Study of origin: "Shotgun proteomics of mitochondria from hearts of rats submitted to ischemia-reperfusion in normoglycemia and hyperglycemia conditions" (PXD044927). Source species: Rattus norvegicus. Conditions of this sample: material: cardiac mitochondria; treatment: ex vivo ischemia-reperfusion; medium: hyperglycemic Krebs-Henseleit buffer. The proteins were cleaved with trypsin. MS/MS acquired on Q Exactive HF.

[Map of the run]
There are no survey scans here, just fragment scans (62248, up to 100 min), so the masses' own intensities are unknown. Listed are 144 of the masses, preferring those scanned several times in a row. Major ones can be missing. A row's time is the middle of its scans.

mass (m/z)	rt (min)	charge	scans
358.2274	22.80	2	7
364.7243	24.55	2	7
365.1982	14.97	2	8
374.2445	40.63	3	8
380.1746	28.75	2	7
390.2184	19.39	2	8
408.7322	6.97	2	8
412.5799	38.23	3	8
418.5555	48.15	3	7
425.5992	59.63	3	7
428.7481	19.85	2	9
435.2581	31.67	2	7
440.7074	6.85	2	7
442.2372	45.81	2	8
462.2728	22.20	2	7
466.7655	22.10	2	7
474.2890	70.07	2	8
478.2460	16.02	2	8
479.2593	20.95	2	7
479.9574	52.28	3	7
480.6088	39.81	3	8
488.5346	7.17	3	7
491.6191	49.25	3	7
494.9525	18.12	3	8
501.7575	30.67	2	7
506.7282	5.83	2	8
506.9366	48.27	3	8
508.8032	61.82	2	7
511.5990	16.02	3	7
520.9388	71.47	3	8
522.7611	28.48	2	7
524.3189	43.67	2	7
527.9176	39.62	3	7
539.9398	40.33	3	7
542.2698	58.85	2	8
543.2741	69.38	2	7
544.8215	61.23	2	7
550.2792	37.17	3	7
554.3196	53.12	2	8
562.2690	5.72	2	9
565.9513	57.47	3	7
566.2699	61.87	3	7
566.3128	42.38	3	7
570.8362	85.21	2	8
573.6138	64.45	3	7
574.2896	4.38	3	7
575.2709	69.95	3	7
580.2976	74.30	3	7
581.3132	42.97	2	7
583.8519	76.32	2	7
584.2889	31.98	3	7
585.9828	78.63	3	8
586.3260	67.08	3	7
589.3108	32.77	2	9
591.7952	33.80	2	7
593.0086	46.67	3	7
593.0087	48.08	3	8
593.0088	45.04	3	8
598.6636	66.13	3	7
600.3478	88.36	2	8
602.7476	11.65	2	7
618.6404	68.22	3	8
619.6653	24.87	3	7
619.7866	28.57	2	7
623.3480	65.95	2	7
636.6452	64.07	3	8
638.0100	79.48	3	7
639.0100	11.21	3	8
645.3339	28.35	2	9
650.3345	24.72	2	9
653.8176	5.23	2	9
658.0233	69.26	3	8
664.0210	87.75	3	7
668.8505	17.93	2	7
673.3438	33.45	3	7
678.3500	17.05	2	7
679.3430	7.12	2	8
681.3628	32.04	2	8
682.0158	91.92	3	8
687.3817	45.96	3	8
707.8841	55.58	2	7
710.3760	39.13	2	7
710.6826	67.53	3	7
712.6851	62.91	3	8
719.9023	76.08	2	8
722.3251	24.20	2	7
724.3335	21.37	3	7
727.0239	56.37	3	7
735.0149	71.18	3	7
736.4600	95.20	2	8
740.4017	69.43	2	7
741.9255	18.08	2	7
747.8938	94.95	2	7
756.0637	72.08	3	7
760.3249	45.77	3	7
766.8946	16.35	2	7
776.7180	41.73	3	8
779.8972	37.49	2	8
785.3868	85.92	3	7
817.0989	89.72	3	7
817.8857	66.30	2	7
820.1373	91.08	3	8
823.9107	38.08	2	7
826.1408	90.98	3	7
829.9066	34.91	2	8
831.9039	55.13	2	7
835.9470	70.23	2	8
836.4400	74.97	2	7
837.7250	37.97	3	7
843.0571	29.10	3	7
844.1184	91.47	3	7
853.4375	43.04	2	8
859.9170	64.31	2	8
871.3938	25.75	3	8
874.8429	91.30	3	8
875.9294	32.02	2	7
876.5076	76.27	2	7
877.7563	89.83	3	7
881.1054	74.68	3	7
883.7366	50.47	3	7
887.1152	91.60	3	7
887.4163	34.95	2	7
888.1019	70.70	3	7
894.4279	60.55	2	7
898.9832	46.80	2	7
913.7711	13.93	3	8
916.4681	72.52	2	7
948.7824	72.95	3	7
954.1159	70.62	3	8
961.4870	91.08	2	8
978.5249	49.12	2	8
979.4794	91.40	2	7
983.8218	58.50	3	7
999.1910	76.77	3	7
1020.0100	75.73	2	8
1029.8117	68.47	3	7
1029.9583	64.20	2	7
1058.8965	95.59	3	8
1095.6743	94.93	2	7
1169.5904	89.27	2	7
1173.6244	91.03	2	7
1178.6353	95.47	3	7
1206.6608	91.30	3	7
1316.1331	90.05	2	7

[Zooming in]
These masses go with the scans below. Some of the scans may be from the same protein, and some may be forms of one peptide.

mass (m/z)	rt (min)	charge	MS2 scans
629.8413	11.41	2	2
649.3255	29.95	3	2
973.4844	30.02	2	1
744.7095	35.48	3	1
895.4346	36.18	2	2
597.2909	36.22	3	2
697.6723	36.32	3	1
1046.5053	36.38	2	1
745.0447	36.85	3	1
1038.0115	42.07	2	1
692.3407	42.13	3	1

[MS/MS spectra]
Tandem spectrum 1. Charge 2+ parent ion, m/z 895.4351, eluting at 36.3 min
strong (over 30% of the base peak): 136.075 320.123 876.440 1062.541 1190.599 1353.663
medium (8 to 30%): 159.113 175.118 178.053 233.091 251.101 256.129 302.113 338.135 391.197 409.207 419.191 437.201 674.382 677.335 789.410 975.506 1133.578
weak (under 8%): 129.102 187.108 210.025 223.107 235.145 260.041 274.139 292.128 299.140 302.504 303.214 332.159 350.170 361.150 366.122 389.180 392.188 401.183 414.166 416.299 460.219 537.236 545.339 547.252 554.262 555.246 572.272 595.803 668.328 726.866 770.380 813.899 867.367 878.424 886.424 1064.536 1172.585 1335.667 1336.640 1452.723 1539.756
Fragment assignments: 175.118 y1 +R | 303.214 y2 +K | 416.299 y3 +L | 545.339 y4 +E | 674.382 y5 +E | 789.410 y6 +D | 876.440 y7 +S | 975.506 y8 +V | 1062.541 y9 +S | 1133.578 y10 +A | 1190.599 y11 +G | 595.803 y11^2 | 1353.663 y12 +Y | 677.335 y12^2 | 1452.723 y13 +V | 726.866 y13^2 | 1539.756 y14 +S | 770.380 y14^2 | 813.899 y15^2 +S | 251.101 b2 +YS | 338.135 b3 +S | 437.201 b4 +V | 1172.585 y11-H2O | 1336.640 y12-NH3 | 668.328 y12-H2O^2 | 233.091 b2-H2O | 320.123 b3-H2O | 419.191 b4-H2O | 223.107 a2 | 409.207 a4 | 886.424 parent-H2O^2 | 159.113 internal SV-CO | 187.108 internal SV | 256.129 internal SSV-H2O | 274.139 internal SSV | 292.128 internal YGA | 332.159 internal SVY-H2O | 350.170 internal SVY | 391.197 internal VYGA | 136.075 Y immonium
Putative peptide: YSSVYGASVSDEELKR
Certainty: very high, 99%
Source protein: Coiled-coil-helix-coiled-coil-helix domain containing 3 (Chchd3, A0A8I6AD55)

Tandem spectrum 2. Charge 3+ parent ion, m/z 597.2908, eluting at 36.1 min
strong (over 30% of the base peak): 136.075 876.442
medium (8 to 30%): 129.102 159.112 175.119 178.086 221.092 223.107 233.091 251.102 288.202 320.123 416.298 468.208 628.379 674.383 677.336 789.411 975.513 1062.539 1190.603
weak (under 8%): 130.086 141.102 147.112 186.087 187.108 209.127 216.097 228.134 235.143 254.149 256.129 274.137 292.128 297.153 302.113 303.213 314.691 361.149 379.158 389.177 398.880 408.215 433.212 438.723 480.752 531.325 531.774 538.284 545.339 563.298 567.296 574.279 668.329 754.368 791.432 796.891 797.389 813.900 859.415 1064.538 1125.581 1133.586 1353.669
Same neutral mass as scan 1, at another charge and at about the same time. Shared peaks include that scan's y7, y8, y9, y10, y11, y12, y12^2 and y15^2.
Fragment assignments: 175.119 y1 +R | 303.213 y2 +K | 416.298 y3 +L | 545.339 y4 +E | 674.383 y5 +E | 789.411 y6 +D | 876.442 y7 +S | 438.723 y7^2 | 975.513 y8 +V | 1062.539 y9 +S | 531.774 y9^2 | 1133.586 y10 +A | 567.296 y10^2 | 1190.603 y11 +G | 1353.669 y12 +Y | 677.336 y12^2 | 813.900 y15^2 +SSV | 251.102 b2 +YS | 859.415 y7-NH3 | 668.329 y12-H2O^2 | 233.091 b2-H2O | 320.123 b3-H2O | 223.107 a2 | 159.112 internal SV-CO | 187.108 internal SV | 216.097 internal GAS | 221.092 internal YG | 256.129 internal SSV-H2O | 274.137 internal SSV | 292.128 internal YGA | 379.158 internal YGAS | 136.075 Y immonium
Putative peptide: YSSVYGASVSDEELKR
Certainty: very high, 99%
Source protein: Coiled-coil-helix-coiled-coil-helix domain containing 3 (Chchd3, A0A8I6AD55)

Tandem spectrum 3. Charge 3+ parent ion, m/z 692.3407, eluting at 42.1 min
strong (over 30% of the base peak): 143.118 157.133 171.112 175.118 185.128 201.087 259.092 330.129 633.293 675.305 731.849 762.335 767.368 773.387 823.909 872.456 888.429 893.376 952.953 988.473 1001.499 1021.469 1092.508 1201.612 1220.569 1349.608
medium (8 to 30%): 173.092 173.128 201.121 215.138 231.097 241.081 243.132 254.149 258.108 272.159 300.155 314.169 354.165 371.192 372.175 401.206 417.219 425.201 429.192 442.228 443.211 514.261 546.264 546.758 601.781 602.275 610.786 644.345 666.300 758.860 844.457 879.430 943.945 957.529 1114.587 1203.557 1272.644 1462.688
Fragment assignments: 175.118 y1 +R | 417.219 y3 +NQ | 546.264 y4 +E | 633.293 y5 +S | 762.335 y6 +E | 893.376 y7 +M | 1021.469 y8 +K | 1092.508 y9 +A | 546.758 y9^2 | 1220.569 y10 +Q | 610.786 y10^2 | 1349.608 y11 +E | 675.305 y11^2 | 1462.688 y12 +L | 731.849 y12^2 | 767.368 y13^2 +A | 823.909 y14^2 +L | 888.429 y15^2 +E | 952.953 y16^2 +E | 988.473 y17^2 +A | 171.112 b2 +VA | 300.155 b3 +E | 429.192 b4 +E | 601.781 y10-H2O^2 | 602.275 y10-NH3^2 | 666.300 y11-H2O^2 | 758.860 y13-NH3^2 | 879.430 y15-H2O^2 | 943.945 y16-H2O^2 | 143.118 a2 | 272.159 a3 | 157.133 internal LA-CO | 173.092 internal AE-CO | 185.128 internal LA | 201.087 internal AE | 215.138 internal EL-CO | 231.097 internal EE-CO | 241.081 internal EE-H2O | 243.132 internal EL | 258.108 internal EQ | 259.092 internal EE | 314.169 internal ELA | 330.129 internal AEE | 354.165 internal EEL-H2O | 371.192 internal LEQ | 372.175 internal EEL | 442.228 internal ALEQ | 443.211 internal AEEL
Putative peptide: VAEELALEQAKMESENQR
Certainty: very high, 99%
Source protein: Coiled-coil-helix-coiled-coil-helix domain containing 3 (Chchd3, A0A8I6AD55)

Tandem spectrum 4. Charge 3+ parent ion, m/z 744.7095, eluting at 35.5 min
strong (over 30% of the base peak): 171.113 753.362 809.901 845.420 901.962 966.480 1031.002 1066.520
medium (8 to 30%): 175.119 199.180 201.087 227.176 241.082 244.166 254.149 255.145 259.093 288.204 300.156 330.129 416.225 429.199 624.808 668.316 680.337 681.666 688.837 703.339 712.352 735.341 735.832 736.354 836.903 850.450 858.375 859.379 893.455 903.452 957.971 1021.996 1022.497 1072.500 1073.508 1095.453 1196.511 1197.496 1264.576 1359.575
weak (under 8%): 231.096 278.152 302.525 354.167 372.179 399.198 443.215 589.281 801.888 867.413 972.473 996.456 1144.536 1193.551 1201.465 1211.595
Fragment assignments: 175.119 y1 +R | 624.808 y10^2 | 688.837 y11^2 +Q | 753.362 y12^2 +E | 809.901 y13^2 +L | 845.420 y14^2 +A | 901.962 y15^2 +L | 966.480 y16^2 +E | 1031.002 y17^2 +E | 1066.520 y18^2 +A | 171.113 b2 +VA | 300.156 b3 +E | 429.199 b4 +E | 836.903 y14-NH3^2 | 893.455 y15-NH3^2 | 957.971 y16-NH3^2 | 1021.996 y17-H2O^2 | 1022.497 y17-NH3^2 | 201.087 internal AE | 231.096 internal EE-CO | 241.082 internal EE-H2O | 259.093 internal EE | 330.129 internal AEE | 354.167 internal EEL-H2O | 372.179 internal EEL | 443.215 internal AEEL
Putative peptide: VAEELALEQAKMESENQRR at M+1
Certainty: very high, 99%
Source protein: Coiled-coil-helix-coiled-coil-helix domain containing 3 (Chchd3, A0A8I6AD55)

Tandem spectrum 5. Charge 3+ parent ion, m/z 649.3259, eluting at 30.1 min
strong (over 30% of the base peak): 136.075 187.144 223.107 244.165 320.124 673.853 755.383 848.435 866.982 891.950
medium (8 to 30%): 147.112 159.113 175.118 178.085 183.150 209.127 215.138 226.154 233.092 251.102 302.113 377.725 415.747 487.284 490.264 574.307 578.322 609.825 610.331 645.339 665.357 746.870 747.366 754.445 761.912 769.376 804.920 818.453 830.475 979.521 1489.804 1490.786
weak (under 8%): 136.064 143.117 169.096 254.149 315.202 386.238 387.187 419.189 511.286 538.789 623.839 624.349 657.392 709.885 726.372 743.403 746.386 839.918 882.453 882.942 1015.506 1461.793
Relative to scan 1, the neutral mass is about 156.10 Da heavier. The peaks in common include that scan's b2 and y1. Moved by the same mass, divided by the ion's charge: that scan's y5 to 830.475 (y6 here), y11^2 to 673.853 (y12^2 here), y12^2 to 755.383 (y13^2 here), y13^2 to 804.920 (y14^2 here), y14^2 to 848.435 (y15^2 here).
Fragment assignments: 175.118 y1 +R | 830.475 y6 | 415.747 y6^2 | 609.825 y10^2 | 645.339 y11^2 +A | 673.853 y12^2 +G | 755.383 y13^2 +Y | 804.920 y14^2 +V | 848.435 y15^2 +S | 891.950 y16^2 +S | 251.102 b2 +YS | 1015.506 y8-NH3 | 746.386 y13-H2O^2 | 746.870 y13-NH3^2 | 839.918 y15-NH3^2 | 882.942 y16-H2O^2 | 233.092 b2-H2O | 320.124 b3-H2O | 419.189 b4-H2O | 223.107 a2 | 136.075 Y immonium | 610.331 y10^2 M+1 | 747.366 y13-NH3^2 M+1
Putative peptide: YSSVYGASVSDEELKRR
Certainty: very high, 99%
Source protein: Coiled-coil-helix-coiled-coil-helix domain containing 3 (Chchd3, A0A8I6AD55)

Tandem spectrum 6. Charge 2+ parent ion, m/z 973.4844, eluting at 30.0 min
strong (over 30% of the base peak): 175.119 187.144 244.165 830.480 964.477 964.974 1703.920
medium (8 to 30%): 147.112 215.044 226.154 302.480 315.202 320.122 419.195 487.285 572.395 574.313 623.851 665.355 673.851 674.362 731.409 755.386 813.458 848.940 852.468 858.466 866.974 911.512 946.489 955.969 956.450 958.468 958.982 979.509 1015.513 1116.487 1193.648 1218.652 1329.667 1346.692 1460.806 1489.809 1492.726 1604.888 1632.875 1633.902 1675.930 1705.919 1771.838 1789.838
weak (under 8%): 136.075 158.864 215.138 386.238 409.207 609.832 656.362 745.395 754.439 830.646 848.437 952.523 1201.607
The same neutral mass as scan 5, at another charge and at about the same time. The peaks in common include scan 5's y1, y6, y10^2, y12^2, y13^2 and y15^2.
Fragment assignments: 175.119 y1 +R | 572.395 y4 +LKR | 830.480 y6 +EE | 1218.652 y10 | 609.832 y10^2 | 1346.692 y12 +GA | 673.851 y12^2 | 755.386 y13^2 +Y | 848.437 y15^2 +SV | 1116.487 b11 | 1771.838 b16 | 813.458 y6-NH3 | 1015.513 y8-NH3 | 1201.607 y10-NH3 | 1329.667 y12-NH3 | 1492.726 y13-NH3 | 320.122 b3-H2O | 419.195 b4-H2O | 964.477 parent-H2O^2 | 964.974 parent-NH3^2 | 136.075 Y immonium | 848.940 y15^2 M+1
Putative peptide: YSSVYGASVSDEELKRR
Certainty: high, 90%
Source protein: Coiled-coil-helix-coiled-coil-helix domain containing 3 (Chchd3, A0A8I6AD55)

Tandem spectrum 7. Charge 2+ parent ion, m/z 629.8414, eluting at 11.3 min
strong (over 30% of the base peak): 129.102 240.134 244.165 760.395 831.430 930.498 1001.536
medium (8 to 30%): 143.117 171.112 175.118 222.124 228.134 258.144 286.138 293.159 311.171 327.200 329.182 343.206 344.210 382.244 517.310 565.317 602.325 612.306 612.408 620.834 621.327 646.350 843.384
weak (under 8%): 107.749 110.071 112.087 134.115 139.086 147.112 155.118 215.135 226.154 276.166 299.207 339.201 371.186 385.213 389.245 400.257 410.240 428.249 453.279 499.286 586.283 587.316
Fragment assignments: 175.118 y1 +R | 276.166 y2 +T | 517.310 y4 +QL | 646.350 y5 +E | 760.395 y6 +N | 831.430 y7 +A | 930.498 y8 +V | 1001.536 y9 +A | 565.317 y10^2 +K | 258.144 b2 +EK | 329.182 b3 +A | 428.249 b4 +V | 499.286 b5 +A | 240.134 b2-H2O | 311.171 b3-H2O | 410.240 b4-H2O | 400.257 a4 | 620.834 parent-H2O^2 | 621.327 parent-NH3^2 | 143.117 internal AV-CO | 171.112 internal AV | 299.207 internal KAV | 112.087 R-NH3 immonium
Putative peptide: EKAVANEQLTR
Certainty: very high, 99%
Source protein: Coiled-coil-helix-coiled-coil-helix domain containing 3 (Chchd3, A0A8I6AD55)

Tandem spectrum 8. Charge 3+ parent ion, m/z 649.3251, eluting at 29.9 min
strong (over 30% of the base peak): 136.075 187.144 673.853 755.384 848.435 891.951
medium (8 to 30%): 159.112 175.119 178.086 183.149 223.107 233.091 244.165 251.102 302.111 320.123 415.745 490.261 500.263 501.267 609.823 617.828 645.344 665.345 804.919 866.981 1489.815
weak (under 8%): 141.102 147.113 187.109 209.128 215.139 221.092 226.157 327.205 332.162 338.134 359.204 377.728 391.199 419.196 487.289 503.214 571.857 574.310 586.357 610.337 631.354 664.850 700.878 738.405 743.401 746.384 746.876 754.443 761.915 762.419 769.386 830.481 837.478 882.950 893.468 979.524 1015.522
The same neutral mass as scan 6, at another charge and at about the same time. Recurring here: that scan's y1, y6, y10^2, y12^2, y13^2 and y15^2.
Fragment assignments: 175.119 y1 +R | 830.481 y6 | 415.745 y6^2 | 609.823 y10^2 | 645.344 y11^2 +A | 673.853 y12^2 +G | 755.384 y13^2 +Y | 804.919 y14^2 +V | 848.435 y15^2 +S | 891.951 y16^2 +S | 251.102 b2 +YS | 338.134 b3 +S | 1015.522 y8-NH3 | 664.850 y12-H2O^2 | 665.345 y12-NH3^2 | 746.384 y13-H2O^2 | 746.876 y13-NH3^2 | 882.950 y16-H2O^2 | 233.091 b2-H2O | 320.123 b3-H2O | 419.196 b4-H2O | 223.107 a2 | 159.112 internal SV-CO | 187.109 internal SV | 221.092 internal YG | 391.199 internal VYGA | 136.075 Y immonium
Putative peptide: YSSVYGASVSDEELKRR
Certainty: very high, 99%
Source protein: Coiled-coil-helix-coiled-coil-helix domain containing 3 (Chchd3, A0A8I6AD55)

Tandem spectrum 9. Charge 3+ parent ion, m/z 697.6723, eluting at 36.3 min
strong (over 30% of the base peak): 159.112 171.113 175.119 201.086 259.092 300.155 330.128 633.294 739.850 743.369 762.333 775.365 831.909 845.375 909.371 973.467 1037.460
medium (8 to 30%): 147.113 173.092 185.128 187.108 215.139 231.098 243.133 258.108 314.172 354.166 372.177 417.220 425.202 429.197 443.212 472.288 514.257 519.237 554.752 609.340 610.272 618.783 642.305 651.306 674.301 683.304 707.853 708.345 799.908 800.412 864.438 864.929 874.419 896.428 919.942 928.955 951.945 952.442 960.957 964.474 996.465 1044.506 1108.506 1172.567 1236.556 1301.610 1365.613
Relative to scan 3, this peptide measures about 15.99 Da heavier. Recurring here: scan 3's b2, b3, b4, y1, y3, y5 and y6. Shifted by that mass, divided by the ion's charge: that scan's y7 to 909.371, y8 to 1037.460, y9 to 1108.506, y9^2 to 554.752, y10 to 1236.556.
Fragment assignments: 175.119 y1 +R | 417.220 y3 +NQ | 633.294 y5 +SE | 762.333 y6 +E | 909.371 y7 +M(+15.99) | 1037.460 y8 +K | 519.237 y8^2 | 1108.506 y9 +A | 554.752 y9^2 | 1236.556 y10 +Q | 618.783 y10^2 | 1365.613 y11 +E | 683.304 y11^2 | 739.850 y12^2 +L | 775.365 y13^2 +A | 831.909 y14^2 +L | 896.428 y15^2 +E | 960.957 y16^2 +E | 996.465 y17^2 +A | 171.113 b2 +VA | 300.155 b3 +E | 429.197 b4 +E | 845.375 y7-CH4SO | 973.467 y8-CH4SO | 1044.506 y9-CH4SO | 1172.567 y10-CH4SO | 610.272 y10-NH3^2 | 1301.610 y11-CH4SO | 651.306 y11-CH4SO^2 | 674.301 y11-H2O^2 | 707.853 y12-CH4SO^2 | 743.369 y13-CH4SO^2 | 799.908 y14-CH4SO^2 | 928.955 y16-CH4SO^2 | 951.945 y16-H2O^2 | 952.442 y16-NH3^2 | 964.474 y17-CH4SO^2 | 173.092 internal AE-CO | 185.128 internal LA | 201.086 internal AE | 215.139 internal EL-CO | 231.098 internal EE-CO | 243.133 internal EL | 258.108 internal EQ | 259.092 internal EE | 314.172 internal ELA | 330.128 internal AEE | 354.166 internal EEL-H2O | 372.177 internal EEL | 443.212 internal AEEL | 800.412 y14-CH4SO^2 M+1
Putative peptide: VAEELALEQAKM(+15.99)ESENQR
Certainty: very high, 99%
Source protein: Coiled-coil-helix-coiled-coil-helix domain containing 3 (Chchd3, A0A8I6AD55)

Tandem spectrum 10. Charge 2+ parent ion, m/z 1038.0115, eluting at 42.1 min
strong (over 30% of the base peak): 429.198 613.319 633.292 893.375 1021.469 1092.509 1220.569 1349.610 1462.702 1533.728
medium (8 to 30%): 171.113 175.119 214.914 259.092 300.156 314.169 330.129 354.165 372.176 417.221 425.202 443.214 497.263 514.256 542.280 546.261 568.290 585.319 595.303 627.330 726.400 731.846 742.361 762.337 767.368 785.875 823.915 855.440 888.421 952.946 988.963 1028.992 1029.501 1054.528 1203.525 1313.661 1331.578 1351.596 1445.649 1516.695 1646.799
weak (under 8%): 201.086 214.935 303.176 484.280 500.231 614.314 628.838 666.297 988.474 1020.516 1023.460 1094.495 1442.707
Same neutral mass as scan 3, at another charge and at about the same time. Shared peaks include scan 3's y11, y12, y12^2, y13^2, y14^2, y15^2, y16^2 and y17^2.
Fragment assignments: 175.119 y1 +R | 303.176 y2 +Q | 417.221 y3 +N | 546.261 y4 +E | 633.292 y5 +S | 762.337 y6 +E | 893.375 y7 +M | 1021.469 y8 +K | 1092.509 y9 +A | 1220.569 y10 +Q | 1349.610 y11 +E | 1462.702 y12 +L | 731.846 y12^2 | 1533.728 y13 +A | 767.368 y13^2 | 1646.799 y14 +L | 823.915 y14^2 | 888.421 y15^2 +E | 952.946 y16^2 +E | 988.474 y17^2 +A | 171.113 b2 +VA | 300.156 b3 +E | 429.198 b4 +E | 542.280 b5 +L | 613.319 b6 +A | 726.400 b7 +L | 855.440 b8 +E | 1054.528 b10 +QA | 1313.661 b12 +KM | 1442.707 b13 +E | 1203.525 y10-NH3 | 1331.578 y11-H2O | 666.297 y11-H2O^2 | 1445.649 y12-NH3 | 1516.695 y13-NH3 | 595.303 b6-H2O | 585.319 a6 | 1028.992 parent-H2O^2 | 1029.501 parent-NH3^2 | 201.086 internal AE | 259.092 internal EE | 314.169 internal ELA | 330.129 internal AEE | 354.165 internal EEL-H2O | 372.176 internal EEL | 443.214 internal AEEL
Putative peptide: VAEELALEQAKMESENQR
Certainty: very high, 99%
Source protein: Coiled-coil-helix-coiled-coil-helix domain containing 3 (Chchd3, A0A8I6AD55)

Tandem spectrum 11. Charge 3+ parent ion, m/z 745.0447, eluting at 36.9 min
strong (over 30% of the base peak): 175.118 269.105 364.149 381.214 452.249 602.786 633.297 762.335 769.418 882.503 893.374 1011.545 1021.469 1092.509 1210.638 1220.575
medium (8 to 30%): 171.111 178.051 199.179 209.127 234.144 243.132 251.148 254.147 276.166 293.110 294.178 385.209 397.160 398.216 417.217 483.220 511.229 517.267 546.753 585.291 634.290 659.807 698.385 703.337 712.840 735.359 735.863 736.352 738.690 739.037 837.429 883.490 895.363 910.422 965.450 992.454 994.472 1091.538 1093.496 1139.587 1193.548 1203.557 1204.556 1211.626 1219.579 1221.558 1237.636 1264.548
Fragment assignments: 175.118 y1 +R | 417.217 y3 +NQ | 633.297 y5 +SE | 762.335 y6 +E | 893.374 y7 +M | 1021.469 y8 +K | 1092.509 y9 +A | 546.753 y9^2 | 1220.575 y10 +Q | 585.291 b5 | 698.385 b6 +L | 769.418 b7 +A | 385.209 b7^2 | 882.503 b8 +L | 1011.545 b9 +E | 1139.587 b10 +Q | 1210.638 b11 +A | 1203.557 y10-NH3 | 738.690 parent-NH3^3 | 171.111 internal VA | 243.132 internal EL | 1204.556 y10-NH3 M+1
Putative peptide: RVAEELALEQAKMESENQR at M+2
Certainty: very high, 99%
Source protein: Coiled-coil-helix-coiled-coil-helix domain containing 3 (Chchd3, A0A8I6AD55)

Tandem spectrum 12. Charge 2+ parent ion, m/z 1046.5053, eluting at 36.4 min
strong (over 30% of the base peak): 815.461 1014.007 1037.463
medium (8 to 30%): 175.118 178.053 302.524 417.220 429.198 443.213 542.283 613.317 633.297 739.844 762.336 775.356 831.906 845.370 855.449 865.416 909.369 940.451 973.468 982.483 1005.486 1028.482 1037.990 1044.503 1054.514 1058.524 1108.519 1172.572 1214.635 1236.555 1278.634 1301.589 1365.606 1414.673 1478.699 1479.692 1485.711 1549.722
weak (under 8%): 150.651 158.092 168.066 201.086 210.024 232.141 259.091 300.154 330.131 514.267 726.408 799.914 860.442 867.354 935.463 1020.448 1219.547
Fragment assignments: 175.118 y1 +R | 417.220 y3 +NQ | 633.297 y5 +SE | 762.336 y6 +E | 909.369 y7 +M(+15.99) | 1037.463 y8 +K | 1108.519 y9 +A | 1236.555 y10 +Q | 1365.606 y11 +E | 1478.699 y12 +L | 739.844 y12^2 | 1549.722 y13 +A | 775.356 y13^2 | 831.906 y14^2 +L | 300.154 b3 +VAE | 429.198 b4 +E | 542.283 b5 +L | 613.317 b6 +A | 726.408 b7 +L | 855.449 b8 +E | 158.092 y1-NH3 | 845.370 y7-CH4SO | 973.468 y8-CH4SO | 1020.448 y8-NH3 | 1044.503 y9-CH4SO | 1219.547 y10-NH3 | 799.914 y14-CH4SO^2 | 1014.007 parent-CH4SO^2 | 330.131 internal AEE | 443.213 internal AEEL | 1479.692 y12 M+1
Putative peptide: VAEELALEQAKM(+15.99)ESENQR at M+1
Certainty: very high, 99%
Source protein: Coiled-coil-helix-coiled-coil-helix domain containing 3 (Chchd3, A0A8I6AD55)

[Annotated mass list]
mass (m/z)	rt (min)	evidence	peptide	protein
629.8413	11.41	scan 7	EKAVANEQLTR	Chchd3
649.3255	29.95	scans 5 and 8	YSSVYGASVSDEELKRR	Chchd3
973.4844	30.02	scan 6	YSSVYGASVSDEELKRR	Chchd3
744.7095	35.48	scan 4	VAEELALEQAKMESENQRR at M+1	Chchd3
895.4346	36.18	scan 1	YSSVYGASVSDEELKR	Chchd3
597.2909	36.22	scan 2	YSSVYGASVSDEELKR	Chchd3
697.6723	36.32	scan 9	VAEELALEQAKM(+15.99)ESENQR	Chchd3
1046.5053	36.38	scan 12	VAEELALEQAKM(+15.99)ESENQR at M+1	Chchd3
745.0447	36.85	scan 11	RVAEELALEQAKMESENQR at M+2	Chchd3
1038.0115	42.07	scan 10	VAEELALEQAKMESENQR	Chchd3
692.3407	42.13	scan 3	VAEELALEQAKMESENQR	Chchd3

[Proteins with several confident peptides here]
- Scans 1, 2, 3, 4, 5, 6, 7, 8, 9, 10, 11 and 12: 6 peptides of Coiled-coil-helix-coiled-coil-helix domain containing 3 (Chchd3, A0A8I6AD55). These scans cover residues 49-84 and 94-104 of its 232 residues.